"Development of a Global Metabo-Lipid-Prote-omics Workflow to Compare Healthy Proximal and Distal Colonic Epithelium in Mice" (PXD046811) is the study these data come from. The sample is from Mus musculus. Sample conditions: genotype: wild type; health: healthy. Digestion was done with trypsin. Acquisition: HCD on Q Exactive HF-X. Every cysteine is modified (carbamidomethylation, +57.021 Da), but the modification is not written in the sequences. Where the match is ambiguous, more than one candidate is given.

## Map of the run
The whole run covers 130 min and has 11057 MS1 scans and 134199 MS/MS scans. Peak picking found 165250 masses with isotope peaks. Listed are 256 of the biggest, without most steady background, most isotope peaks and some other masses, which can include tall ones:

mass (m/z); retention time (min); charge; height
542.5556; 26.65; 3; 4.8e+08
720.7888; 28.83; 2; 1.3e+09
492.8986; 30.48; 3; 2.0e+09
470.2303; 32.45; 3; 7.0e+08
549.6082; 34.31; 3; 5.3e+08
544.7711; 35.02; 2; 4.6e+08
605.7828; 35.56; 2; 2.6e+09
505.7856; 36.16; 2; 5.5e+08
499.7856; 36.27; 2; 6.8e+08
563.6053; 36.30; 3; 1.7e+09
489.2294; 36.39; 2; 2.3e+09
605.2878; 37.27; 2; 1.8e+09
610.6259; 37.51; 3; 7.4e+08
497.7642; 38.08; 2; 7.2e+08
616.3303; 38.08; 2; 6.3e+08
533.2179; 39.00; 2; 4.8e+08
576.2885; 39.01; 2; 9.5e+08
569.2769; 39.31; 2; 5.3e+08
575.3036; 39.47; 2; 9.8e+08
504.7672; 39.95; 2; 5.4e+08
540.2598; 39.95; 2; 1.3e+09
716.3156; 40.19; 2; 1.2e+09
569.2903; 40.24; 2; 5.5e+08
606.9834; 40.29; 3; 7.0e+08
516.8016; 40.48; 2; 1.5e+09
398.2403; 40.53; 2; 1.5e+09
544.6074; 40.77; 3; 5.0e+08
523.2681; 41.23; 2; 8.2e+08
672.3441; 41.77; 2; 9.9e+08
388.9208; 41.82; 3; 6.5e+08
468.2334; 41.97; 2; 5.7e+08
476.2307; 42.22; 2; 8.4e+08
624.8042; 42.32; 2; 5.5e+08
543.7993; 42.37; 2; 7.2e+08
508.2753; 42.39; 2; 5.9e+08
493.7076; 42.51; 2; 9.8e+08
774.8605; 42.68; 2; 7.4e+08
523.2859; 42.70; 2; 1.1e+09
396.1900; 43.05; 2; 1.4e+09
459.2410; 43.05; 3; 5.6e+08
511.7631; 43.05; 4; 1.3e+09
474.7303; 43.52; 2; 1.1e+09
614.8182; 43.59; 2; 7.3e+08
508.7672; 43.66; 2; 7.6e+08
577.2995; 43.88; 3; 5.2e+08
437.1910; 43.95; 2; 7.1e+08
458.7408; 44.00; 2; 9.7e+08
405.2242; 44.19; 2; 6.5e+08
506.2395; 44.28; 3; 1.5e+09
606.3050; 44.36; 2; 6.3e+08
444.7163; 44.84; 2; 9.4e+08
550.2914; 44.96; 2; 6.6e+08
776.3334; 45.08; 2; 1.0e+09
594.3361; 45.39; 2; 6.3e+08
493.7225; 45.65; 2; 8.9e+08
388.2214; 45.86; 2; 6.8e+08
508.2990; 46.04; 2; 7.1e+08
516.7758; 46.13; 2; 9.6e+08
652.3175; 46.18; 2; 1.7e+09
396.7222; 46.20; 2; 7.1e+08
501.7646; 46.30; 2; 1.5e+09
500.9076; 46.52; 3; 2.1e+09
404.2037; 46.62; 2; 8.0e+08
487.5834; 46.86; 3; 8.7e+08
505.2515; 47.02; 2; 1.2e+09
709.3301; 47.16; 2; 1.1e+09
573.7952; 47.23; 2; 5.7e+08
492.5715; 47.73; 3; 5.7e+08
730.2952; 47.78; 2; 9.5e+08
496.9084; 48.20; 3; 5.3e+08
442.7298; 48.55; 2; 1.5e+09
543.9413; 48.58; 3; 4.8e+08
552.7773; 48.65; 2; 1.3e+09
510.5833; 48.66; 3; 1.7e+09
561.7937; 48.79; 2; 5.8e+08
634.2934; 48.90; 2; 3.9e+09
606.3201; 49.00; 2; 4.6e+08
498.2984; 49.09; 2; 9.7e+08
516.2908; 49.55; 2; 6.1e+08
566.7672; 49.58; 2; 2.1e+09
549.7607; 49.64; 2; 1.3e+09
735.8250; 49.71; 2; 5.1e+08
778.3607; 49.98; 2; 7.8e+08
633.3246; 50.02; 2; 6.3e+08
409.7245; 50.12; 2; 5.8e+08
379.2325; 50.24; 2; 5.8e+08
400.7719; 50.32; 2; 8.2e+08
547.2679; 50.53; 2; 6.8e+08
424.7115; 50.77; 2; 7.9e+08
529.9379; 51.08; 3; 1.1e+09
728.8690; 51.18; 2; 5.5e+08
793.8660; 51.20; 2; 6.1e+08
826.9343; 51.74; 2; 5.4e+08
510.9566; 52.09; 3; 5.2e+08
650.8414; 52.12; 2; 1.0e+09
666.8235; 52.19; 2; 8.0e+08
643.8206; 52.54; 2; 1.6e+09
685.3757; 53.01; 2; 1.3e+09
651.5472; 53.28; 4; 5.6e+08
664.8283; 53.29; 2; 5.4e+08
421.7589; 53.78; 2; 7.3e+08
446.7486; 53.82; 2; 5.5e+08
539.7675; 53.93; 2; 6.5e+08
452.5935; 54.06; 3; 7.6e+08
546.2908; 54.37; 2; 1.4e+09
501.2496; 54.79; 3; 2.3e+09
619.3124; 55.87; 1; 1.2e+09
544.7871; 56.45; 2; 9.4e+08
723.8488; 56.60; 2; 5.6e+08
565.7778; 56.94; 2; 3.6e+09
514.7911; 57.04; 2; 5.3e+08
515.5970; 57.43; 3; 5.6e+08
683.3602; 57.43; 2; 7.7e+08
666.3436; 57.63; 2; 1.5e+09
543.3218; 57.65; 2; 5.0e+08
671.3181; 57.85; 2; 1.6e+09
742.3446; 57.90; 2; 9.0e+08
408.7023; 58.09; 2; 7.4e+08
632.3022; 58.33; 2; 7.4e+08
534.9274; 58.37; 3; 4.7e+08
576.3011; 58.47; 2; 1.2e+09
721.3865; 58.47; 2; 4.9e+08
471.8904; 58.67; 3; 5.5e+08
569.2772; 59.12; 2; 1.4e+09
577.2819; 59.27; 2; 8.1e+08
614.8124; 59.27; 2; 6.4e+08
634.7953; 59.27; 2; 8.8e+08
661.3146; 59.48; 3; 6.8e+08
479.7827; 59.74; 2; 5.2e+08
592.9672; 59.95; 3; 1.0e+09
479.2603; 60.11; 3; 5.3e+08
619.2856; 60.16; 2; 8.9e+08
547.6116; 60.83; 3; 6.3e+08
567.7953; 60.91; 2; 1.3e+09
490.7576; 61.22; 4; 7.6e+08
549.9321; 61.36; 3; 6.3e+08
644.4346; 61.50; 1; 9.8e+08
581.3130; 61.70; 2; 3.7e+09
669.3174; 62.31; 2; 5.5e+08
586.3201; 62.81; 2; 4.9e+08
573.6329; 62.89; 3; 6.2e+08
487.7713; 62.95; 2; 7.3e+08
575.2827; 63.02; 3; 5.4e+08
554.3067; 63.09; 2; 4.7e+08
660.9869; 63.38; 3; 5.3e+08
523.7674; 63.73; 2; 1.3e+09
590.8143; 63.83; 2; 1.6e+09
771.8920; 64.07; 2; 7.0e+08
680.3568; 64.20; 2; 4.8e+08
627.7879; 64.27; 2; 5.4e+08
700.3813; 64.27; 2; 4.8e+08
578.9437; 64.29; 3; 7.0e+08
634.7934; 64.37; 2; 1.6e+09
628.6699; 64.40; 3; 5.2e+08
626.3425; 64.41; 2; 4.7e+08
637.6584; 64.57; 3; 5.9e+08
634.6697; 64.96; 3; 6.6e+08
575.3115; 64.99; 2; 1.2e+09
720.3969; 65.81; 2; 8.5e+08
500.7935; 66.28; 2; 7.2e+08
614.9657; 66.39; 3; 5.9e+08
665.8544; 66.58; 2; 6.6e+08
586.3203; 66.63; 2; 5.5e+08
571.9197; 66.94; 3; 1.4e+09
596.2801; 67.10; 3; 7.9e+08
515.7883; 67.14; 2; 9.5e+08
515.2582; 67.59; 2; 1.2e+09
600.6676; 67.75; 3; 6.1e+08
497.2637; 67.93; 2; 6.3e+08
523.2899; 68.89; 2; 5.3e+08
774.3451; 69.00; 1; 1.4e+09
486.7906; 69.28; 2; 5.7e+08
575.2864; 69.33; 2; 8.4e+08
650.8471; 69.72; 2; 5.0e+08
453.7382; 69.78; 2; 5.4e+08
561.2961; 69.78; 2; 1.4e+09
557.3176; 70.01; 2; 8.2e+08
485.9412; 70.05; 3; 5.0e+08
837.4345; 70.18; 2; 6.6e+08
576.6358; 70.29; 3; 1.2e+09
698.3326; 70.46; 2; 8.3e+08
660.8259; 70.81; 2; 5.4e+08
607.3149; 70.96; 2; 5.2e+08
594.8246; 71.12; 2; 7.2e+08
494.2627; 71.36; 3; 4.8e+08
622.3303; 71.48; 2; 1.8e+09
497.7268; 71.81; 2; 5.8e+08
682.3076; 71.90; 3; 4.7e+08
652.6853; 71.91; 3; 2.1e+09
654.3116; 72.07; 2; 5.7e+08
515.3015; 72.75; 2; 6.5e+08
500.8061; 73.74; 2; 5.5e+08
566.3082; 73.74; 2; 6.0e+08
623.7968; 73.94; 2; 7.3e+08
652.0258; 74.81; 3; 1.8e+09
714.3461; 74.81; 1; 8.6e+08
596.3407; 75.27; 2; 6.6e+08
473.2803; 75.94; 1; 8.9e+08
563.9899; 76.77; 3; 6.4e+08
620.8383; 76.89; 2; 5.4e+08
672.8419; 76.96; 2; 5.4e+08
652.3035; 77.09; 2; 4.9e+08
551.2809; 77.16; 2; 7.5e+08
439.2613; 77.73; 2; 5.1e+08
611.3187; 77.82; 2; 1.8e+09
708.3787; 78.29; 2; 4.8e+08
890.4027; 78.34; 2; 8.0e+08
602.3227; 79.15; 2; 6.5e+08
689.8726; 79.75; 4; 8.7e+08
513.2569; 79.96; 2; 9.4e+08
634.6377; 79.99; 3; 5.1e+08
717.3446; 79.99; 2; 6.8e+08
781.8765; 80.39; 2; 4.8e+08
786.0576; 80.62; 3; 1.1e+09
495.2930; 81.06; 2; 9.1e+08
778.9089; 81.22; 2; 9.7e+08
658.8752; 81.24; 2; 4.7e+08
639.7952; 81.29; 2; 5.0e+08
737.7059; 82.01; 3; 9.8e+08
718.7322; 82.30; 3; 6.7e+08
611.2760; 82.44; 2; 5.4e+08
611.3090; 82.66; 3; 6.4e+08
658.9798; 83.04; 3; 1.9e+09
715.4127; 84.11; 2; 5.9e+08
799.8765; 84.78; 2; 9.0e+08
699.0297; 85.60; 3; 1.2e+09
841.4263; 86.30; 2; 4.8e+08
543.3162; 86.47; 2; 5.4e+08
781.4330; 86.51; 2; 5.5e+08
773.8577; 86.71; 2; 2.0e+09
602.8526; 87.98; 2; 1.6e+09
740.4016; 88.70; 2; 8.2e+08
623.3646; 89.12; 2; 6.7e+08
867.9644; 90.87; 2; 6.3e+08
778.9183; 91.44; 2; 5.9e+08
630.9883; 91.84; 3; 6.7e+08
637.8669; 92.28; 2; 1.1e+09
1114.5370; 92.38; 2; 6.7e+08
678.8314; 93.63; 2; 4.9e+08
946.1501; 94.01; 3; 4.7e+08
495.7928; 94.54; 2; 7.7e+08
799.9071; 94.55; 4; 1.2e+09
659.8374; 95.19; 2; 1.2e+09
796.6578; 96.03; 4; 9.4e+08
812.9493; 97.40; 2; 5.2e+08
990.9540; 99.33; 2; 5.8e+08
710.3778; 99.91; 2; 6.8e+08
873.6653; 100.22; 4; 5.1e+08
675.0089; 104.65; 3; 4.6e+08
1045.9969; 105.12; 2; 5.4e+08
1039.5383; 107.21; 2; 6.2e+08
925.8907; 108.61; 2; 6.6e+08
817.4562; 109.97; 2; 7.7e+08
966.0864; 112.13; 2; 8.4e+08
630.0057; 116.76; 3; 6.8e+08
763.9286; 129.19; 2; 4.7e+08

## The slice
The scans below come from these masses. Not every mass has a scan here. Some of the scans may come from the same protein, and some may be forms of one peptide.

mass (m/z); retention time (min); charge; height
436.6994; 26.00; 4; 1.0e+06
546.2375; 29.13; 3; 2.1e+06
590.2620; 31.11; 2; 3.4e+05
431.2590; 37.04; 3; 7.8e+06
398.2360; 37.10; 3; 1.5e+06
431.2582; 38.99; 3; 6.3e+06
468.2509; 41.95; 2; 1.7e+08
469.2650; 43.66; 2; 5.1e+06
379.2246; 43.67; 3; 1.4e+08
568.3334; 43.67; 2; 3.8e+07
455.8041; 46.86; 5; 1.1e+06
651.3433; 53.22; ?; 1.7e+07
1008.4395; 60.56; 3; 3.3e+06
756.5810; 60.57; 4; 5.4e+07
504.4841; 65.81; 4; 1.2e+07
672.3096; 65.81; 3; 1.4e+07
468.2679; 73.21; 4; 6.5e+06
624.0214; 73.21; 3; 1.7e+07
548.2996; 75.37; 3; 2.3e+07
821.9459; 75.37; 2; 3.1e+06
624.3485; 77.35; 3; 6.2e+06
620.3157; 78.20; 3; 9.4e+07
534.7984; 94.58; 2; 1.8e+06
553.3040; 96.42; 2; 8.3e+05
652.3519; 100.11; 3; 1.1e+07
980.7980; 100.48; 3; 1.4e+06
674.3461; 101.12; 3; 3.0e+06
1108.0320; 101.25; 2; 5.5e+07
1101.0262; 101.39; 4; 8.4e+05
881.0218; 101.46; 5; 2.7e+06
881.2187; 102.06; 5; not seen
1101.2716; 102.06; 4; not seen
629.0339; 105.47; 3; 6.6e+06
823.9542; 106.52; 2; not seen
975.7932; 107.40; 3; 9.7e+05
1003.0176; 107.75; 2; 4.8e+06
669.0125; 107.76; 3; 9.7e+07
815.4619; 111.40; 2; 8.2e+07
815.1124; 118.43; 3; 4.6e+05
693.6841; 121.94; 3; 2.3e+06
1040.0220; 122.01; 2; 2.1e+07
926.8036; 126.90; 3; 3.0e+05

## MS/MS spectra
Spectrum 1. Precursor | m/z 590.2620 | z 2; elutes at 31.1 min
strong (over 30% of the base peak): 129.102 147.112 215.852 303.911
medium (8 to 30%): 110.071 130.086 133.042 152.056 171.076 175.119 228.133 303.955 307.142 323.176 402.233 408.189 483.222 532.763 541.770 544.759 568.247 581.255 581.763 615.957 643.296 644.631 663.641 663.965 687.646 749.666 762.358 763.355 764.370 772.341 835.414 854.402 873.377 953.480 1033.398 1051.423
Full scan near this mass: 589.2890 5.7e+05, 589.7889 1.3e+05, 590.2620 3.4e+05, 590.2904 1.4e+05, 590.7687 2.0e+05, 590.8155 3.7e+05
Interpreted peaks:
147.112 y1 +K
307.142 y2 +C
408.189 y3 +T
762.358 y6 +PQE
643.296 b5
772.341 b6 +E
873.377 b7 +T
1033.398 b8 +C
129.102 y1-H2O
130.086 y1-NH3
581.255 p-H2O^2
581.763 p-NH3^2
133.042 immonium C(cam)
Suggested sequence: TCRPQETCK (confidence 90%)

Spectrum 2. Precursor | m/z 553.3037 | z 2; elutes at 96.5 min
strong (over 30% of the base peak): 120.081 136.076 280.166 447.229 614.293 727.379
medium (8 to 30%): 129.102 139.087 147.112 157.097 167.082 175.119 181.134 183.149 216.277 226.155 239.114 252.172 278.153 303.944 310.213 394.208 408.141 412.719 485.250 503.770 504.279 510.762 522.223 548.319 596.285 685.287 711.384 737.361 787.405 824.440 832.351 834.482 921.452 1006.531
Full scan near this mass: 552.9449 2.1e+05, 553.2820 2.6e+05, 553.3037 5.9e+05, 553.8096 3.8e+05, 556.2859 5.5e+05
Interpreted peaks:
175.119 y1 +R
485.250 y3 +YF
614.293 y4 +E
727.379 y5 +L
824.440 y6 +P
412.719 y6^2
447.229 y7^2 +S[-18.0106]
1006.531 y8 +L
503.770 y8^2
596.285 y4-H2O
139.087 S[-18.0106]P-CO internal
167.082 S[-18.0106]P internal
280.166 LS[-18.0106]P internal
120.081 immonium F
136.076 immonium Y
Suggested sequence: VLS[-18.0106]PLEYFR (confidence 90%)

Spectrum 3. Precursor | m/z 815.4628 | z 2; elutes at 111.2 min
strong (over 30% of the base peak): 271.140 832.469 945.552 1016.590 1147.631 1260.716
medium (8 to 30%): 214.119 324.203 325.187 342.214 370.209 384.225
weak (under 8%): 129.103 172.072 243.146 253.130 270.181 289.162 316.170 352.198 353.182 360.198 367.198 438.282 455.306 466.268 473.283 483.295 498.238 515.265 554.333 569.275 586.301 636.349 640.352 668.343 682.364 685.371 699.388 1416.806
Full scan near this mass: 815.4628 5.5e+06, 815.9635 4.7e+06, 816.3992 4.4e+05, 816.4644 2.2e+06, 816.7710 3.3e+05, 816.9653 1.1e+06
Interpreted peaks:
289.162 y3 +GGR
360.198 y4 +A
473.283 y5 +L
636.349 y6 +Y
832.469 y8 +PV
945.552 y9 +L
1016.590 y10 +A
1147.631 y11 +M
1260.716 y12 +L
1416.806 y14 +GV
214.119 b2 +VN
271.140 b3 +G
370.209 b4 +V
483.295 b5 +L
685.371 b7 +MA
253.130 b3-H2O
352.198 b4-H2O
353.182 b4-NH3
466.268 b5-NH3
668.343 b7-NH3
243.146 a3
342.214 a4
172.072 NG internal
270.181 GVL internal
316.170 LMA internal
384.225 NGVL internal
Suggested sequence: VNGVLMALPVYLAGGR (confidence 98%)

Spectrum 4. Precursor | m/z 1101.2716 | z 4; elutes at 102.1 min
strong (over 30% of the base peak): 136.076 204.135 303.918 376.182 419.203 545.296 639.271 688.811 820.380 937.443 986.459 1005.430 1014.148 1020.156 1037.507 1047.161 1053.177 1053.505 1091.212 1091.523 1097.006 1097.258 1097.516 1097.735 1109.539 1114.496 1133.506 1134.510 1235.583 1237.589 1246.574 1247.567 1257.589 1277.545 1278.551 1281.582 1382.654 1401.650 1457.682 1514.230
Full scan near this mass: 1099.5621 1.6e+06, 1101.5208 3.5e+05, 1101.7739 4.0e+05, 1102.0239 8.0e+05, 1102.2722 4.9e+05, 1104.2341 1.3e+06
Interpreted peaks:
204.135 y2 +GK
376.182 y4 +GN[+0.9840]
1005.430 y9
1133.506 y10 +Q
1246.574 y11 +L
419.203 b3 +RFD
1114.496 b9
1277.545 b10 +Y
639.271 b10^2
688.811 b11^2 +V
1097.006 p-NH3^4
136.076 immonium Y
1097.258 p-NH3^4 isotope
1097.516 p-NH3^4 2nd isotope
1134.510 y10 isotope
1247.567 y11 isotope
1278.551 b10 isotope
Suggested sequence: RFDFMGTCVYVLAQTCGNRPGLHQFTVLQENEAWGN[+0.9840]GK (confidence 60%)

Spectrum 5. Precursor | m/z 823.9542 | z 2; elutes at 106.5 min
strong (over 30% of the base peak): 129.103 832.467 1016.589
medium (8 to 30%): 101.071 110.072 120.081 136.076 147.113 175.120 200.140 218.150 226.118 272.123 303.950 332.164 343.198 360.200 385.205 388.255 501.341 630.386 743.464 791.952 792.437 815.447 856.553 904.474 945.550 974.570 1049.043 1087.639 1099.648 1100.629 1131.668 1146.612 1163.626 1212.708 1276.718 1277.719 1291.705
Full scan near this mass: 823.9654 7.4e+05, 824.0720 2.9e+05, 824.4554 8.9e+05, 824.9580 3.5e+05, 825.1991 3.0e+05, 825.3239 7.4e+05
Compared with scan 3, the neutral mass is about 16.98 Da heavier. Recurring here: that scan's y4, y8, y9 and y10.
Interpreted peaks:
175.120 y1 +R
360.200 y4 +AGG
832.467 y8
945.550 y9 +L
1016.589 y10 +A
1163.626 y11 +M[+15.9949]
1276.718 y12 +L
272.123 b3 +VN[+0.9840]G
815.447 b8
1146.612 y11-NH3
1212.708 y12-CH4SO
791.952 p-CH4SO^2
332.164 LM[+15.9949]A internal
385.205 N[+0.9840]GVL internal
136.076 immonium Y
1277.719 y12 isotope
Suggested sequence: VN[+0.9840]GVLM[+15.9949]ALPVYLAGGR (confidence 98%)

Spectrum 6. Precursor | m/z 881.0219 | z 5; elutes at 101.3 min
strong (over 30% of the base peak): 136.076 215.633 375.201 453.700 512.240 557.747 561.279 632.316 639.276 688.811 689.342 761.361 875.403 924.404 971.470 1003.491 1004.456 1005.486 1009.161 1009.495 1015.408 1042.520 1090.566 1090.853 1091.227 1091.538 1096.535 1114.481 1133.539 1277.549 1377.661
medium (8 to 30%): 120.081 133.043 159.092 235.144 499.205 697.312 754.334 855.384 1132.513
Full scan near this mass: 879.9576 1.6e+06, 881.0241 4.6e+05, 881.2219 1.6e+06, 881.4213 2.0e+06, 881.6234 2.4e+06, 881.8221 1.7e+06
Interpreted peaks:
375.201 y4
561.279 y5 +W
632.316 y6 +A
761.361 y7 +E
875.403 y8 +N
1004.456 y9 +E
1132.513 y10 +Q
971.470 y26^3
1009.161 y27^3 +L
1096.535 y29^3 +YV
697.312 b5
754.334 b6 +G
855.384 b7 +T
1015.408 b8 +C
1114.481 b9 +V
557.747 b9^2
1277.549 b10 +Y
639.276 b10^2
688.811 b11^2 +V
1005.486 y18-H2O^2
499.205 b8-H2O^2
120.081 immonium F
133.043 immonium C(cam)
136.076 immonium Y
159.092 immonium W
1009.495 y27^3 isotope
Suggested sequence: RFDFMGTCVYVLAQTCGNRPGLHQFTVLQENEAWGNGK (confidence 90%)

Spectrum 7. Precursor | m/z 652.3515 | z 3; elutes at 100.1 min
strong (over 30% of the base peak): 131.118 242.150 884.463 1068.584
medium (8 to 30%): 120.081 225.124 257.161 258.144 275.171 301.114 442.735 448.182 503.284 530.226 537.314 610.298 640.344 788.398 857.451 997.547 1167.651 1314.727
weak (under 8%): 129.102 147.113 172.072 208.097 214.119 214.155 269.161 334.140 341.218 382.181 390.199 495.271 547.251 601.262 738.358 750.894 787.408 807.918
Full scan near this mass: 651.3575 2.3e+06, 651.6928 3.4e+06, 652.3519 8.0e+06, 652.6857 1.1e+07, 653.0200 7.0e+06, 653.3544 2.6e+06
Interpreted peaks:
147.113 y1 +K
275.171 y2 +Q
390.199 y3 +D
503.284 y4 +L
640.344 y5 +H
787.408 y6 +F
884.463 y7 +P
442.735 y7^2
997.547 y8 +L
1068.584 y9 +A
1167.651 y10 +V
1314.727 y11 +F
750.894 y13^2 +GE
807.918 y14^2 +N
857.451 y15^2 +V
242.150 b2 +LQ
341.218 b3 +V
788.398 b7
129.102 y1-H2O
257.161 y2-H2O
258.144 y2-NH3
225.124 b2-NH3
214.155 a2
172.072 NG internal
214.119 VN internal
301.114 NGE internal
334.140 GEF internal
448.182 NGEF internal
495.271 LPFH internal
610.298 PFHLD internal
738.358 PFHLDQ internal
120.081 immonium F
Suggested sequence: LQVNGEFVALPFHLDQK (confidence 99%)

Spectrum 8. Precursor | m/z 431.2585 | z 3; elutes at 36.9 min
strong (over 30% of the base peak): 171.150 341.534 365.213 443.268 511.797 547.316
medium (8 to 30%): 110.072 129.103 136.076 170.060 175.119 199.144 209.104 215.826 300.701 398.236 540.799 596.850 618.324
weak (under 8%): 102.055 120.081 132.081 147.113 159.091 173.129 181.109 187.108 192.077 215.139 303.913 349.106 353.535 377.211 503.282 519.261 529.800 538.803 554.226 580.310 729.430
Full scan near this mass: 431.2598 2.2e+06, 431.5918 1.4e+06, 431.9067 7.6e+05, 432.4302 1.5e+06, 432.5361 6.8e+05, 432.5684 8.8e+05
Interpreted peaks:
175.119 y1 +R
300.701 y5^2
443.268 y8^2 +GVE
511.797 y9^2 +H
341.534 y9^3
547.316 y10^2 +A
365.213 y10^3
596.850 y11^2 +V
398.236 y11^3
199.144 b2 +VV
503.282 y9-NH3^2
538.803 y10-NH3^2
171.150 a2
181.109 AH-CO internal
209.104 AH internal
102.055 immonium E
110.072 immonium H
Suggested sequence: VVAHGVEVAVRR (confidence 99%)

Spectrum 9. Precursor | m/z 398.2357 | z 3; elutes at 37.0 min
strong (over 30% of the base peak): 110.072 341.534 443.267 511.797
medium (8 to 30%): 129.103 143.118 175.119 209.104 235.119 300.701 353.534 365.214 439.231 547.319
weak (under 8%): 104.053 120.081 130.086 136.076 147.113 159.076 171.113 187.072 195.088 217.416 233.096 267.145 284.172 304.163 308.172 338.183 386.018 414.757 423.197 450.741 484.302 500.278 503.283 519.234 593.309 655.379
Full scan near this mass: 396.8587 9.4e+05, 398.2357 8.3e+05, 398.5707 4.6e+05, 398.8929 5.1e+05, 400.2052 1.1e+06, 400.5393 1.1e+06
Compared with scan 8, this peptide measures about 99.07 Da lighter. Shared peaks include that scan's y1, y5^2, y8^2, y9^2, y9^3, y10^2 and y10^3.
Interpreted peaks:
175.119 y1 +R
300.701 y5^2
414.757 y7^2 +VE
443.267 y8^2 +G
511.797 y9^2 +H
341.534 y9^3
547.319 y10^2 +A
365.214 y10^3
171.113 b2 +VA
308.172 b3 +H
593.309 b6 +GVE
484.302 y4-NH3
503.283 y9-NH3^2
143.118 a2
195.088 HG internal
209.104 AH internal
423.197 HGVE internal
110.072 immonium H
Suggested sequence: VAHGVEVAVRR (confidence 99%)

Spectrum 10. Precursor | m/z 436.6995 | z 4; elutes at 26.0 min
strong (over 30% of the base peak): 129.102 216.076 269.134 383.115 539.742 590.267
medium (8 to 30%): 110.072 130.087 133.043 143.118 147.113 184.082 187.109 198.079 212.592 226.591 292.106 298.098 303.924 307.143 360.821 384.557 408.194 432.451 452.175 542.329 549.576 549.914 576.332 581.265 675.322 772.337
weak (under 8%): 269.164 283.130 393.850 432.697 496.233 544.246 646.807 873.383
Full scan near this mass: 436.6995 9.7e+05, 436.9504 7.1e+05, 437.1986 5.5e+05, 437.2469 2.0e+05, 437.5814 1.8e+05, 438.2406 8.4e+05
Compared with scan 1, the neutral mass is about 564.26 Da heavier. The peaks in common include that scan's y1, y2 and y3.
Interpreted peaks:
147.113 y1 +K
307.143 y2 +C
408.194 y3 +T
539.742 y8^2
590.267 y9^2 +T
393.850 y9^3
646.807 y10^2 +I
675.322 y11^2 +G
496.233 y12^3 +H
549.576 y13^3 +C
198.079 b3^2 +PCH
452.175 b4 +G
226.591 b4^2
283.130 b5^2 +I
129.102 y1-H2O
130.087 y1-NH3
581.265 y9-H2O^2
298.098 CH internal
110.072 immonium H
133.043 immonium C(cam)
549.914 y13^3 isotope
Suggested sequence: PCHGITCRPQETCK (confidence 99%)

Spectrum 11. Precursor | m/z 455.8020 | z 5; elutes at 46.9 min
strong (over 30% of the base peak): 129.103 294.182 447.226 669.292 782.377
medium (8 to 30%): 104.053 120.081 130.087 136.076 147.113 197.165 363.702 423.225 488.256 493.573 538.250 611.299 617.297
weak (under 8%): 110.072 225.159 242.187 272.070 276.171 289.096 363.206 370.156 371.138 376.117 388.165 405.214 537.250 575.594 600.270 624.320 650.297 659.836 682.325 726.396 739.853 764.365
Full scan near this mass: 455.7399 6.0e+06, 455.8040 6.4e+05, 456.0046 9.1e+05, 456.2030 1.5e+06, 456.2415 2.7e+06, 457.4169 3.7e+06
Interpreted peaks:
611.299 y4
682.325 y5 +A
624.320 y10^2
659.836 y11^2 +A
739.853 y12^2 +C
493.573 y12^3
537.250 y13^3 +M
575.594 y14^3 +D
289.096 b2 +QC
388.165 b3 +V
272.070 b2-NH3
370.156 b3-H2O
371.138 b3-NH3
104.053 immonium M
110.072 immonium H
136.076 immonium Y
Suggested sequence: QCVYDMCAHKGDKAYLCR (confidence 99%)
Probably co-isolated: KIMDEFK [z=2] - y1 147.113, b2 242.187, y2 294.182, y3 423.225, b4 488.256, y4 538.250, b5 617.297, y5 669.292, b6 764.365, y6 782.377

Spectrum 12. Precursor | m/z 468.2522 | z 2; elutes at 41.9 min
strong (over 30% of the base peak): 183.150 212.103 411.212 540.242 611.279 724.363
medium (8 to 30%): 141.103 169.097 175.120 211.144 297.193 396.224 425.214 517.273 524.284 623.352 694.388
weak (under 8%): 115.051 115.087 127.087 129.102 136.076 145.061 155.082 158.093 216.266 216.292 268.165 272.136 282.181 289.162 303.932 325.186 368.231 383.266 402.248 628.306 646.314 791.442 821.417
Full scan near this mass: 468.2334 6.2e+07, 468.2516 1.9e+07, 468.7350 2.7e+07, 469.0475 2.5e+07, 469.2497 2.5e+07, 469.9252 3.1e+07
Interpreted peaks:
175.120 y1 +R
524.284 y4 +SYV
623.352 y5 +V
694.388 y6 +A
791.442 y7 +P
396.224 y7^2
145.061 b2 +GS
158.093 y1-NH3
136.076 immonium Y
Suggested sequence: GSPAVSYVR (confidence 99%)
Probably co-isolated: GGPLADSYR [z=2] - b2 115.051, b3 212.103, b4 325.186, y3 425.214, y4 540.242, y5 611.279, y6 724.363, y7 821.417

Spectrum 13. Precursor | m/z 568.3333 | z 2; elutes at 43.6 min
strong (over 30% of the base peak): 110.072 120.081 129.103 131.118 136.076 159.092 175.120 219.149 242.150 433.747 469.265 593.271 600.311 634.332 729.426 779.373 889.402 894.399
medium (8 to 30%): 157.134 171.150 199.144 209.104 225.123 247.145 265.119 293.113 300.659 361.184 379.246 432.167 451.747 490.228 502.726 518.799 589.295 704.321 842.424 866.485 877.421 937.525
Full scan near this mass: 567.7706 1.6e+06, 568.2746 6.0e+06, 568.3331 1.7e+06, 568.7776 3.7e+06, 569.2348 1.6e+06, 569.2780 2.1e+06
Relative to scan 8, this peptide measures about 156.10 Da lighter. Shared peaks include scan 8's b2 and y1. Moved by the same mass, divided by the ion's charge: scan 8's y9^2 to 433.747 (y8^2 here), y10^2 to 469.265 (y9^2 here), y11^2 to 518.799 (y10^2 here).
Interpreted peaks:
175.120 y1 +R
729.426 y7
866.485 y8 +H
433.747 y8^2
937.525 y9 +A
469.265 y9^2
518.799 y10^2 +V
199.144 b2 +VV
171.150 a2
110.072 immonium H
Suggested sequence: VVAHGVEVAVR (confidence 99%)

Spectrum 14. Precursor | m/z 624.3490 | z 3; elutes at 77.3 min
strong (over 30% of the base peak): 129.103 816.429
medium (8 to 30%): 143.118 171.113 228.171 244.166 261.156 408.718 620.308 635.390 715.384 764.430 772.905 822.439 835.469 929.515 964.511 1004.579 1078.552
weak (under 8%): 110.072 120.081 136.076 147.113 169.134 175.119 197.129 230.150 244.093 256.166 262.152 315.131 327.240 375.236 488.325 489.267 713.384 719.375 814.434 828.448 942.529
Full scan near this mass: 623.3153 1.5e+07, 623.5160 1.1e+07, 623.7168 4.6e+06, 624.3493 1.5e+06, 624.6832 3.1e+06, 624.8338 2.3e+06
Interpreted peaks:
147.113 y1 +K
261.156 y3 +GG
489.267 y5 +LD
620.308 y6 +M
719.375 y7 +V
816.429 y8 +P
408.718 y8^2
929.515 y9 +L
715.384 y14^2
772.905 y15^2 +N[+0.9840]
822.439 y16^2 +V
228.171 b2 +VK
327.240 b3 +V
713.384 b7
814.434 b8 +T
942.529 b9 +K
129.103 y1-H2O
Suggested sequence: VKVN[+0.9840]GVDTKLPVMLDGGK (confidence 98%)

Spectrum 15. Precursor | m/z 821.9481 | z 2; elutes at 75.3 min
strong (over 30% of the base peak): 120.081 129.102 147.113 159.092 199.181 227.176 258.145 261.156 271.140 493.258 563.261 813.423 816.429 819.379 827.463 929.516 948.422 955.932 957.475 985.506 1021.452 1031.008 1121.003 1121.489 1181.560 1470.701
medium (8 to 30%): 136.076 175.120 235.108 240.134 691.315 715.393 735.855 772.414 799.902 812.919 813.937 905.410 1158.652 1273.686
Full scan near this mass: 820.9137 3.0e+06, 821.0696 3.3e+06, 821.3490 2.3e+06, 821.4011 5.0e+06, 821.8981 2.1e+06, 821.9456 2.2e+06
Relative to scan 14, this peptide measures about 228.14 Da lighter. Shared peaks include that scan's y1, y3, y8, y9 and y14^2.
Interpreted peaks:
147.113 y1 +K
261.156 y3 +GG
816.429 y8
929.516 y9 +L
1158.652 y11 +TK
1273.686 y12 +D
715.393 y14^2 +GV
772.414 y15^2 +N
271.140 b3 +VNG
827.463 b8
129.102 y1-H2O
Suggested sequence: VNGVDTKLPVMLDGGK (confidence 99%)

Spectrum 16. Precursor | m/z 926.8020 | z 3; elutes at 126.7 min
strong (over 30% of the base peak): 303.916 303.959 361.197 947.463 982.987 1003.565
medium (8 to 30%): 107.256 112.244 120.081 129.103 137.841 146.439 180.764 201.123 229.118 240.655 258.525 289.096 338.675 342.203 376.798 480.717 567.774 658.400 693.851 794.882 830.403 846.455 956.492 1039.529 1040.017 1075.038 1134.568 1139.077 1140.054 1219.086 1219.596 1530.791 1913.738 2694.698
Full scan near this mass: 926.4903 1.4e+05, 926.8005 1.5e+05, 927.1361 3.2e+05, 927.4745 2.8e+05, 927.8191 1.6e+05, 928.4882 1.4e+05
Interpreted peaks:
361.197 y2 +WR
846.455 y6
830.403 y15^2
947.463 y17^2 +AY
982.987 y18^2 +A
1039.529 y19^2 +L
1075.038 y20^2 +A
1139.077 y21^2 +Q
1219.086 y22^2 +C
229.118 b2 +DI
342.203 b3 +L
956.492 b9
201.123 a2
1219.596 y22^2 isotope
Suggested sequence: DILCQALAAYAAACQAAGIKIEDWR (confidence 90%)

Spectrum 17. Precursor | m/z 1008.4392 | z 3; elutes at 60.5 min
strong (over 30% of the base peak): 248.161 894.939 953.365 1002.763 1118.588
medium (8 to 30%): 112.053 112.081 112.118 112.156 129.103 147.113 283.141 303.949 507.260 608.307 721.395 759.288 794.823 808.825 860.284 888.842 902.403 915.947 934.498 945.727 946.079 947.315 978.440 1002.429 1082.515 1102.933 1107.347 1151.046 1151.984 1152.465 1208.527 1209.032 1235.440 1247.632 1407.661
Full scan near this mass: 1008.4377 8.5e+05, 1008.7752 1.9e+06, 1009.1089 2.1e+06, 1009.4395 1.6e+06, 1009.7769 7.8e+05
Interpreted peaks:
147.113 y1 +K
248.161 y2 +T
507.260 y4 +CV
608.307 y5 +T
721.395 y6 +L
934.498 y9 +GGV
1118.588 y11 +PS
1247.632 y12 +E
1407.661 y13 +C
894.939 y17^2
1082.515 y20^2 +SCK
1151.046 y21^2 +H
860.284 b7
947.315 b8 +S
1107.347 b9 +C
1235.440 b10 +K
759.288 b13^2 +PGQ
808.825 b14^2 +V
888.842 b15^2 +C
953.365 b16^2 +E
129.103 y1-H2O
1002.429 p-H2O^3
1002.763 p-NH3^3
283.141 PGQ internal
Suggested sequence: GMMCQDHSCKPGQVCEPSGGVLTCVTK (confidence 99%)

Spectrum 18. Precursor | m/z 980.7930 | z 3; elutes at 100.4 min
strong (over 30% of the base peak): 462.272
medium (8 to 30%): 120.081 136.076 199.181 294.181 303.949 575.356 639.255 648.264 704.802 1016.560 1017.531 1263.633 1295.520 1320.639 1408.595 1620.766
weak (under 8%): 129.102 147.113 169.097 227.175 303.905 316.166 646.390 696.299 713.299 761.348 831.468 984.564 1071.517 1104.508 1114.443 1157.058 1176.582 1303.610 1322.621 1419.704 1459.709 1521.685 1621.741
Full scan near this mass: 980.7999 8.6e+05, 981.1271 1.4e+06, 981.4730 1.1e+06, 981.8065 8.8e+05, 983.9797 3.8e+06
Interpreted peaks:
147.113 y1 +K
294.181 y2 +F
462.272 y4 +PA
575.356 y5 +L
646.390 y6 +A
831.468 y8 +NA
1016.560 y10 +GQ
1176.582 y11 +C
1263.633 y12 +S
1320.639 y13 +G
1419.704 y14 +V
713.299 b5
1295.520 b10
648.264 b10^2
1408.595 b11 +L
704.802 b11^2
1521.685 b12 +L
761.348 b12^2
1620.766 b13 +V
129.102 y1-H2O
1303.610 y13-NH3
1114.443 b9-H2O
639.255 b10-H2O^2
696.299 b11-NH3^2
169.097 PA internal
199.181 LL-CO internal
227.175 LL internal
316.166 PAF internal
120.081 immonium F
136.076 immonium Y
Suggested sequence: RFDFM[+15.9949]GTCTYLLVGSCGQNAALPAFK (confidence 90%)

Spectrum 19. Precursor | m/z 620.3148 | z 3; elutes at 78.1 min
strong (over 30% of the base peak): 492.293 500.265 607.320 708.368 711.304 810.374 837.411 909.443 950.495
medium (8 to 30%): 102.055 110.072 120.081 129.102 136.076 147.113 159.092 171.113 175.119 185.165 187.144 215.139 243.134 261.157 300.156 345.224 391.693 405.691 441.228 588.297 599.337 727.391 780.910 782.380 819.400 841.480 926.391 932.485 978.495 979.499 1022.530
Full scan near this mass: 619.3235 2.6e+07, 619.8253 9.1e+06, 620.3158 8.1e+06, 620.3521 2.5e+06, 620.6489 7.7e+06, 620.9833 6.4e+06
Interpreted peaks:
175.119 y1 +R
345.224 y3 +GL
492.293 y4 +F
607.320 y5 +D
708.368 y6 +T
837.411 y7 +E
950.495 y8 +I
711.304 b7
810.374 b8 +V
405.691 b8^2
909.443 b9 +V
1022.530 b10 +I
819.400 y7-H2O
932.485 y8-H2O
782.380 a8
215.139 IE-CO internal
243.134 IE internal
102.055 immonium E
110.072 immonium H
120.081 immonium F
Suggested sequence: VSQHGSDVVIETDFGLR (confidence 99%)
Probably co-isolated: VAEVLQVPPMR [z=2] - b2 171.113, b3 300.156, y4 500.265, y5 599.337, y6 727.391

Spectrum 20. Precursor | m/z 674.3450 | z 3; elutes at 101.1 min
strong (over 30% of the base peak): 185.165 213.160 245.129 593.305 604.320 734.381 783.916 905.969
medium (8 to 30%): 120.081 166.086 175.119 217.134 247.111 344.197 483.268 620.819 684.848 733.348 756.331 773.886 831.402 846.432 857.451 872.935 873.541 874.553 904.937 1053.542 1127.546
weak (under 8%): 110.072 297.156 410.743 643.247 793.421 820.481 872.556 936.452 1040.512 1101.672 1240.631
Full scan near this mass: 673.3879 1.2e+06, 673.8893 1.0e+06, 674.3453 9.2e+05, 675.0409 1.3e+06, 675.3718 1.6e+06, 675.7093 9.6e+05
Interpreted peaks:
175.119 y1 +R
593.305 y5
297.156 y5^2
793.421 y7 +SI
1053.542 y9 +LM[+15.9949]
773.886 y14^2
831.402 y15^2 +D
904.937 y16^2 +F
213.160 b2 +VL
872.935 y16-CH4SO^2
185.165 a2
110.072 immonium H
120.081 immonium F
Suggested sequence: VLFDGDAHILM[+15.9949]SIPSSFR (confidence 90%)
Probably co-isolated: LVPFVVQLSGHLAQETER [z=3] - y6 733.348, y7 846.432, y9 1040.512, y10 1127.546, y11 1240.631

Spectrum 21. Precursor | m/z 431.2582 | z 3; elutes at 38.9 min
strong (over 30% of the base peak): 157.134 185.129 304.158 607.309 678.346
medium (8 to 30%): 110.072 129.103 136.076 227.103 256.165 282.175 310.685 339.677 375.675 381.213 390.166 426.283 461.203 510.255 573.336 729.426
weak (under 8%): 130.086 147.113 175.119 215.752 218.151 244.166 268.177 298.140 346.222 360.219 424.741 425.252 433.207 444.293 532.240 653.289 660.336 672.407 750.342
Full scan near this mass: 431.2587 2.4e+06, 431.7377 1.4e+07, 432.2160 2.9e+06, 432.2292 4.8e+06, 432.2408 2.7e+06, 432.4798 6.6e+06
Interpreted peaks:
175.119 y1 +R
444.293 y4 +VAV
573.336 y5 +E
672.407 y6 +V
729.426 y7 +G
426.283 b4
282.175 b5^2 +H
310.685 b6^2 +G
360.219 b7^2 +V
424.741 b8^2 +E
425.252 p-H2O^3
110.072 immonium H
Suggested sequence: RVVAHGVEVAVR (confidence 99%)

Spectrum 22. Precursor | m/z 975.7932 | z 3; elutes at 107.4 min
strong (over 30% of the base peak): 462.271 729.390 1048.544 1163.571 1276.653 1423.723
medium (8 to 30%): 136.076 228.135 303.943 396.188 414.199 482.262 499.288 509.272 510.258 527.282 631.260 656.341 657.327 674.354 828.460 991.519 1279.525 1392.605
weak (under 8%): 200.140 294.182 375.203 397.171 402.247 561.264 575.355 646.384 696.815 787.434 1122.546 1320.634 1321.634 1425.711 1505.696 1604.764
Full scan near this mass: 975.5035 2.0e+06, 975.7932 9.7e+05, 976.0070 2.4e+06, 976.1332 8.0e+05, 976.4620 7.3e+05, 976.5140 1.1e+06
Relative to scan 18, the neutral mass is about 15.00 Da lighter. The peaks in common include scan 18's y2, y4 and y5.
Interpreted peaks:
294.182 y2 +FK
462.271 y4 +PA
575.355 y5 +L
509.272 y10^2
1321.634 y13 +GSC
1279.525 b10
1392.605 b11 +L
696.815 b11^2
1505.696 b12 +L
1604.764 b13 +V
631.260 b10-H2O^2
136.076 immonium Y
Suggested sequence: RFDFMGTCTYLLVGSCGQN[+0.9840]AALPAFK (confidence 60%); RFDFMGTCTYLLVGSCGQNAALPAFK as its M+1 isotope (confidence 15%); RFDFMGTCTYLLVGSCGQ[+0.9840]NAALPAFK (confidence 10%)

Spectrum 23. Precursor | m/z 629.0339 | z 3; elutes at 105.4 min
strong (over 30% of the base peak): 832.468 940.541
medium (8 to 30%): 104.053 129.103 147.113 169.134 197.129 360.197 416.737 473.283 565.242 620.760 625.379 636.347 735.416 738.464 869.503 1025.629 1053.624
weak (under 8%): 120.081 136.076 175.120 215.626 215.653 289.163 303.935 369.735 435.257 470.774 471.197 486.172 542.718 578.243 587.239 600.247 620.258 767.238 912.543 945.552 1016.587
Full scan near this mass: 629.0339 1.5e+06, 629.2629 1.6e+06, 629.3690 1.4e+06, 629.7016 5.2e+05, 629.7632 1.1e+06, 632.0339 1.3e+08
Compared with scan 3, this peptide measures about 255.17 Da heavier. Shared peaks include scan 3's y3, y4, y5, y6, y8, y9 and y10. Shifted by that mass: scan 3's b4 to 625.379 (b6 here), b5 to 738.464 (b7 here), b7 to 940.541 (b9 here).
Interpreted peaks:
175.120 y1 +R
289.163 y3 +GG
360.197 y4 +A
473.283 y5 +L
636.347 y6 +Y
735.416 y7 +V
832.468 y8 +P
416.737 y8^2
945.552 y9 +L
1016.587 y10 +A
625.379 b6
738.464 b7 +L
369.735 b7^2
869.503 b8 +M
435.257 b8^2
940.541 b9 +A
470.774 b9^2
1053.624 b10 +L
912.543 a9
1025.629 a10
169.134 PV-CO internal
197.129 PV internal
104.053 immonium M
136.076 immonium Y
Suggested sequence: VRVNGVLMALPVYLAGGR (confidence 99%)

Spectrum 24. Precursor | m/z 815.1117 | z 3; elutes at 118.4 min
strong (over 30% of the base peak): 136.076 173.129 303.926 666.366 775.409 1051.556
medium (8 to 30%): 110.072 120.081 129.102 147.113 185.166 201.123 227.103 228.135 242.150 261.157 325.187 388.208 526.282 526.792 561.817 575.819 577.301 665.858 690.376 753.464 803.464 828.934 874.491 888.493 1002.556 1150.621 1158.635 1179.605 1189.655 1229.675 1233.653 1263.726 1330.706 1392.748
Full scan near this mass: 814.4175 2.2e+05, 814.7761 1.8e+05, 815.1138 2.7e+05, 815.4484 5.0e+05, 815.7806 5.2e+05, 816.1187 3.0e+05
Interpreted peaks:
147.113 y1 +K
261.157 y3 +GG
775.409 y8
388.208 y8^2
888.493 y9 +L
1179.605 y11 +QY
1051.556 b10
526.282 b10^2
1150.621 b11 +V
575.819 b11^2
1263.726 b12 +L
129.102 y1-H2O
242.150 LQ internal
120.081 immonium F
136.076 immonium Y
Suggested sequence: ENPGRVLIDGVLQYLPFQAAGGK as its M+1 isotope (confidence 90%)

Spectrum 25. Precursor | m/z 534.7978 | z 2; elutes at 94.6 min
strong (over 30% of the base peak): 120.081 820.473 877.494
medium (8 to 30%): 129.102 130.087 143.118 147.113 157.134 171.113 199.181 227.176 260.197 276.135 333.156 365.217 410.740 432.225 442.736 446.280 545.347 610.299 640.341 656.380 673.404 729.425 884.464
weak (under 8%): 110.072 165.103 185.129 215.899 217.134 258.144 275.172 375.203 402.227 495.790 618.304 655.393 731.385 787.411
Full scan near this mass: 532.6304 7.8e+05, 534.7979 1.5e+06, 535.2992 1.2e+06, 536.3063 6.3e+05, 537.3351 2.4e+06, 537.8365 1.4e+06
Against scan 7, this peptide measures about 886.45 Da lighter. Shared peaks include scan 7's y1, y2, y5, y6, y7 and y7^2.
Interpreted peaks:
147.113 y1 +K
275.172 y2 +Q
640.341 y5 +HLD
787.411 y6 +F
884.464 y7 +P
442.736 y7^2
185.129 b2 +AL
129.102 y1-H2O
130.087 y1-NH3
258.144 y2-NH3
157.134 a2
610.299 PFHLD internal
110.072 immonium H
120.081 immonium F
Suggested sequence: ALPFHLDQK (confidence 99%)

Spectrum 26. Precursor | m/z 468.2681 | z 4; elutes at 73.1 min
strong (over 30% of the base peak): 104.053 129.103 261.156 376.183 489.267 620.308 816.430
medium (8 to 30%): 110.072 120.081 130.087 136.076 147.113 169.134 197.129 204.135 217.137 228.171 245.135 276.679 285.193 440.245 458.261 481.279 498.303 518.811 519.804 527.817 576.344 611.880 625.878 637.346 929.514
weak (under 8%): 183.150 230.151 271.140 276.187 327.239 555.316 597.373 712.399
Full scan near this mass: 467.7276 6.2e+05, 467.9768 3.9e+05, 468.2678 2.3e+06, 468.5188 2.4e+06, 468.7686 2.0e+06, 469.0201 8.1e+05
Relative to scan 14, this peptide measures about 0.98 Da lighter. Recurring here: scan 14's b2, b3, y1, y3, y5, y6, y8 and y9. Moved by the same mass: scan 14's b7 to 712.399.
Interpreted peaks:
147.113 y1 +K
204.135 y2 +G
261.156 y3 +G
376.183 y4 +D
489.267 y5 +L
245.135 y5^2
620.308 y6 +M
816.430 y8 +PV
929.514 y9 +L
637.346 y12^2 +DTK
458.261 y13^3 +V
228.171 b2 +VK
327.239 b3 +V
498.303 b5 +NG
597.373 b6 +V
712.399 b7 +D
527.817 b10^2 +TKL
576.344 b11^2 +P
625.878 b12^2 +V
129.103 y1-H2O
130.087 y1-NH3
481.279 b5-NH3
518.811 b10-H2O^2
169.134 PV-CO internal
197.129 PV internal
230.151 TK internal
271.140 VNG internal
104.053 immonium M
Suggested sequence: VKVNGVDTKLPVMLDGGK (confidence 99%)

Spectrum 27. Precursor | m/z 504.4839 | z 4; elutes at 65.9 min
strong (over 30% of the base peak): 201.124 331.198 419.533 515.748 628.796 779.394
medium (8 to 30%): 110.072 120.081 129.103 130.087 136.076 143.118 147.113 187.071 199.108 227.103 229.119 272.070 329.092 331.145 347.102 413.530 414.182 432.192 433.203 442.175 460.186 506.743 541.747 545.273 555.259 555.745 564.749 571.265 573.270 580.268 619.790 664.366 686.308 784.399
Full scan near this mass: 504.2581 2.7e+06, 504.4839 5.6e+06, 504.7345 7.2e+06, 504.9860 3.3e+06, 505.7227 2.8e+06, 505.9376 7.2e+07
Interpreted peaks:
147.113 y1 +K
515.748 y8^2
580.268 y9^2 +E
628.796 y10^2 +P
419.533 y10^3
686.308 y11^2 +D
347.102 b3 +ECG
460.186 b4 +I
573.270 b5 +L
129.103 y1-H2O
130.087 y1-NH3
506.743 y8-H2O^2
571.265 y9-H2O^2
619.790 y10-H2O^2
272.070 b2-H2O
329.092 b3-H2O
442.175 b4-H2O
555.259 b5-H2O
432.192 a4
545.273 a5
187.071 AD internal
199.108 PE-CO internal
227.103 PE internal
331.145 CGI internal
110.072 immonium H
120.081 immonium F
Suggested sequence: ECGILADPEGPFRECHK (confidence 99%)

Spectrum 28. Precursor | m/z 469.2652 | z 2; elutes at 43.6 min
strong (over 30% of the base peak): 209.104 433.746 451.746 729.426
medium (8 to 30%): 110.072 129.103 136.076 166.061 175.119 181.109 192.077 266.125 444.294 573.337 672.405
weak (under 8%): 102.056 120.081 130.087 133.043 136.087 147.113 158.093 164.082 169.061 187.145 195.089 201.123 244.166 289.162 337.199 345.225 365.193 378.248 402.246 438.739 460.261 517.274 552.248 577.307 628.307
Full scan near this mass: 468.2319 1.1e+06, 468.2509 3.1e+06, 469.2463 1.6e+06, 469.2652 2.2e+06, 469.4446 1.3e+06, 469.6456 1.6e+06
Relative to scan 13, the neutral mass is about 198.14 Da lighter. The two peak together, so the shorter may have broken off the longer in the ion source. Recurring here: that scan's y1, y7 and y8^2.
Interpreted peaks:
175.119 y1 +R
345.225 y3 +AV
444.294 y4 +V
573.337 y5 +E
672.405 y6 +V
729.426 y7 +G
433.746 y8^2 +H
209.104 b2 +AH
266.125 b3 +G
365.193 b4 +V
158.093 y1-NH3
181.109 a2
337.199 a4
460.261 p-H2O^2
195.089 HG internal
102.056 immonium E
110.072 immonium H
Suggested sequence: AHGVEVAVR (confidence 99%)

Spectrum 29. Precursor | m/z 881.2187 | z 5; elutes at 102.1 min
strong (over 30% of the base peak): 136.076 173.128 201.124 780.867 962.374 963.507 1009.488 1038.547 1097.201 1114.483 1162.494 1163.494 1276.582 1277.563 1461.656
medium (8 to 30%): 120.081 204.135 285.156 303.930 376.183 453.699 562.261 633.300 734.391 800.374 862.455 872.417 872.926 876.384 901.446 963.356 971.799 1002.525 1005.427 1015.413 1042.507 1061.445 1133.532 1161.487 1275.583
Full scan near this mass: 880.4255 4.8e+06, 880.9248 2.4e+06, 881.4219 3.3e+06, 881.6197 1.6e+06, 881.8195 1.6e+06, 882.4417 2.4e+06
Compared with scan 6, this peptide measures about 0.98 Da heavier. Shared peaks include that scan's b8 and b9. Shifted by that mass: that scan's y4 to 376.183, y5 to 562.261, y6 to 633.300, y8 to 876.384, y9 to 1005.427.
Interpreted peaks:
204.135 y2 +GK
376.183 y4 +GN[+0.9840]
562.261 y5 +W
633.300 y6 +A
876.384 y8 +NE
1005.427 y9 +E
971.799 y26^3
1009.488 y27^3 +L
1042.507 y28^3 +V
1015.413 b8
1114.483 b9 +V
780.867 b13^2
120.081 immonium F
136.076 immonium Y
Suggested sequence: RFDFMGTCVYVLAQTCGNRPGLHQFTVLQENEAWGN[+0.9840]GK (confidence 85%)

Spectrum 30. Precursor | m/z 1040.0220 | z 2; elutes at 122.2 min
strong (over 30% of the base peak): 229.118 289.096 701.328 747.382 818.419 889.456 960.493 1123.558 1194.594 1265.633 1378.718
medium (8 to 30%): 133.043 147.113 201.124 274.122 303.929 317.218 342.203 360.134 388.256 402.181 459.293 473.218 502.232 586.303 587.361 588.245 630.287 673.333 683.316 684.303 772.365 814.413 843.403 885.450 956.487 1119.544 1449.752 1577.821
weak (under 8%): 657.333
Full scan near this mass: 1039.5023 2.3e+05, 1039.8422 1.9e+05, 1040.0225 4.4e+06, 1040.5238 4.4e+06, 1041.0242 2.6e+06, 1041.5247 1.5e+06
Compared with scan 16, this peptide measures about 699.35 Da lighter. Shared peaks include scan 16's b2, b3 and b9.
Interpreted peaks:
147.113 y1 +K
317.218 y3 +GI
388.256 y4 +A
459.293 y5 +A
747.382 y7 +CQ
818.419 y8 +A
889.456 y9 +A
960.493 y10 +A
1123.558 y11 +Y
1194.594 y12 +A
1265.633 y13 +A
1378.718 y14 +L
1449.752 y15 +A
1577.821 y16 +Q
229.118 b2 +DI
342.203 b3 +L
502.232 b4 +C
630.287 b5 +Q
701.328 b6 +A
814.413 b7 +L
885.450 b8 +A
956.487 b9 +A
1119.544 b10 +Y
683.316 b6-H2O
684.303 b6-NH3
201.124 a2
673.333 a6
274.122 LC internal
289.096 CQ internal
360.134 CQA internal
402.181 LCQ internal
473.218 LCQA internal
133.043 immonium C(cam)
Suggested sequence: DILCQALAAYAAACQAAGIK (confidence 99%)

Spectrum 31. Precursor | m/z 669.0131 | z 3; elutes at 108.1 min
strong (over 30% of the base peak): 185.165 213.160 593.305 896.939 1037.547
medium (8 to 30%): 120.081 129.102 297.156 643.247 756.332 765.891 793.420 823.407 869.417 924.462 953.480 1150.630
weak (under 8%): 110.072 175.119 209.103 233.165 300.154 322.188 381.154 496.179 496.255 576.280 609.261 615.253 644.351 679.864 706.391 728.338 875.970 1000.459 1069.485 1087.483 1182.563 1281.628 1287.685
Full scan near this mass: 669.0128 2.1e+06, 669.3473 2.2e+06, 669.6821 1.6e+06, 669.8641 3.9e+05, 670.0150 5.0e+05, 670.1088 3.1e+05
Relative to scan 20, the neutral mass is about 16.00 Da lighter. Recurring here: scan 20's b2, y1, y5, y5^2 and y7. Moved by the same mass, divided by the ion's charge: scan 20's y9 to 1037.547, y14^2 to 765.891, y15^2 to 823.407, y16^2 to 896.939.
Interpreted peaks:
175.119 y1 +R
322.188 y2 +F
496.255 y4 +SS
593.305 y5 +P
297.156 y5^2
706.391 y6 +I
793.420 y7 +S
924.462 y8 +M
1037.547 y9 +L
1150.630 y10 +I
1287.685 y11 +H
644.351 y11^2
679.864 y12^2 +A
765.891 y14^2 +GD
823.407 y15^2 +D
896.939 y16^2 +F
953.480 y17^2 +L
213.160 b2 +VL
576.280 y5-NH3
1281.628 b12-H2O
185.165 a2
209.103 AH internal
381.154 GDAH internal
110.072 immonium H
120.081 immonium F
Suggested sequence: VLFDGDAHILMSIPSSFR (confidence 99%)

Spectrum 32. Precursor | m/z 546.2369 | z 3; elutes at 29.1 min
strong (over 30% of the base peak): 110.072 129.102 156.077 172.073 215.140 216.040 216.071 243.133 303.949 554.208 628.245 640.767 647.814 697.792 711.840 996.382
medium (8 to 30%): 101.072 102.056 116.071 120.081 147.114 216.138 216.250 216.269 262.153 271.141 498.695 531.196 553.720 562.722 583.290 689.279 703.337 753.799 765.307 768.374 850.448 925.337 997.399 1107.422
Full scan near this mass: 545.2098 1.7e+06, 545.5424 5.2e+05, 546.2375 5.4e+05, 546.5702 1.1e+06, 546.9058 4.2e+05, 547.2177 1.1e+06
Interpreted peaks:
156.077 y1 +H
531.196 y5
628.245 y6 +P
765.307 y7 +H
925.337 y8 +C
996.382 y9 +A
498.695 y9^2
562.722 y10^2 +Q
640.767 y12^2 +GV
697.792 y13^2 +N
243.133 b2 +IE
1107.422 y10-NH3
553.720 y10-H2O^2
554.208 y10-NH3^2
689.279 y13-NH3^2
753.799 y14-NH3^2
215.140 a2
172.073 NG internal
271.141 NGV internal
101.072 immonium Q
102.056 immonium E
110.072 immonium H
Suggested sequence: IENGVQACHPTGCGH (confidence 99%)

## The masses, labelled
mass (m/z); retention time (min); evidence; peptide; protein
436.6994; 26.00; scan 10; PCHGITCRPQETCK; Fcgbp
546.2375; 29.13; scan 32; IENGVQACHPTGCGH; Fcgbp
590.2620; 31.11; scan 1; TCRPQETCK; Fcgbp
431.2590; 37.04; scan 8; VVAHGVEVAVRR; Fcgbp
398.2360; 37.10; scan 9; VAHGVEVAVRR; Fcgbp
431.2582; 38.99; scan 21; RVVAHGVEVAVR; Fcgbp
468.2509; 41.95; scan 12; GSPAVSYVR; Fcgbp
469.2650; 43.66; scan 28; AHGVEVAVR; Fcgbp
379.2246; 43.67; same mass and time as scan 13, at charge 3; VVAHGVEVAVR; Fcgbp
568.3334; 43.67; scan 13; VVAHGVEVAVR; Fcgbp
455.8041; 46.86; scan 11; QCVYDMCAHKGDKAYLCR; Fcgbp
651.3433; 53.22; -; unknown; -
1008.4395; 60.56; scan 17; GMMCQDHSCKPGQVCEPSGGVLTCVTK; Fcgbp
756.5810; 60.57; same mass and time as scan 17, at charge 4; GMMCQDHSCKPGQVCEPSGGVLTCVTK; Fcgbp
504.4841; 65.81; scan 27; ECGILADPEGPFRECHK; Fcgbp
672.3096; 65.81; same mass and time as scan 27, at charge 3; ECGILADPEGPFRECHK; Fcgbp
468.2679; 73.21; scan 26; VKVNGVDTKLPVMLDGGK; Fcgbp
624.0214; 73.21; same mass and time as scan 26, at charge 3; VKVNGVDTKLPVMLDGGK; Fcgbp
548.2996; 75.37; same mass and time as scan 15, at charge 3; VNGVDTKLPVMLDGGK; Fcgbp
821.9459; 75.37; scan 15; VNGVDTKLPVMLDGGK; Fcgbp
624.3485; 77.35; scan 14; VKVN[+0.9840]GVDTKLPVMLDGGK; Fcgbp
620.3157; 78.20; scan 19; VSQHGSDVVIETDFGLR; Fcgbp
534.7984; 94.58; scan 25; ALPFHLDQK; Fcgbp
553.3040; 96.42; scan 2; VLS[-18.0106]PLEYFR; Fcgbp
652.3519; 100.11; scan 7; LQVNGEFVALPFHLDQK; Fcgbp
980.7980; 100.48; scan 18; RFDFM[+15.9949]GTCTYLLVGSCGQNAALPAFK; Fcgbp
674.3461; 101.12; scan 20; VLFDGDAHILM[+15.9949]SIPSSFR; Fcgbp
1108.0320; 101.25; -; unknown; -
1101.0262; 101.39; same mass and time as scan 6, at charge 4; RFDFMGTCVYVLAQTCGNRPGLHQFTVLQENEAWGNGK; Fcgbp
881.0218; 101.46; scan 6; RFDFMGTCVYVLAQTCGNRPGLHQFTVLQENEAWGNGK; Fcgbp
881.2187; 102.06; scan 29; RFDFMGTCVYVLAQTCGNRPGLHQFTVLQENEAWGN[+0.9840]GK; Fcgbp
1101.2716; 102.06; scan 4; RFDFMGTCVYVLAQTCGNRPGLHQFTVLQENEAWGN[+0.9840]GK (uncertain); Fcgbp, if the peptide is right
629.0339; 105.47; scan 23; VRVNGVLMALPVYLAGGR; Fcgbp
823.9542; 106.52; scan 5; VN[+0.9840]GVLM[+15.9949]ALPVYLAGGR; Fcgbp
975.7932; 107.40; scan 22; RFDFMGTCTYLLVGSCGQN[+0.9840]AALPAFK (modification uncertain); Fcgbp
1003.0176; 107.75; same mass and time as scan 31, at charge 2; VLFDGDAHILMSIPSSFR; Fcgbp
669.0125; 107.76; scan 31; VLFDGDAHILMSIPSSFR; Fcgbp
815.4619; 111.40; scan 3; VNGVLMALPVYLAGGR; Fcgbp
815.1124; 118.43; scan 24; ENPGRVLIDGVLQYLPFQAAGGK as its M+1 isotope; Fcgbp
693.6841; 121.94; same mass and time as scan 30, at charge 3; DILCQALAAYAAACQAAGIK; Fcgbp
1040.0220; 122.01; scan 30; DILCQALAAYAAACQAAGIK; Fcgbp
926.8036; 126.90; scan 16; DILCQALAAYAAACQAAGIKIEDWR; Fcgbp

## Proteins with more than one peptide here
- Scans 1, 2, 3, 5, 6, 7, 8, 9, 10, 11, 12, 13, 14, 15, 16, 17, 18, 19, 20, 21, 22, 23, 24, 25, 26, 27, 28, 29, 30, 31 and 32: 26 peptides of Mucin-2 (Fcgbp, E9Q9C6). These scans cover residues 463-488, 508-543, 648-664, 851-888, 913-930, 933-949, 1196-1222, 1224-1237, 1305-1313, 1334-1351, 1497-1521, 1731-1747, 2019-2033, 2140-2157 and 2244-2270 of its 2583 residues. Scan 4 may belong here too.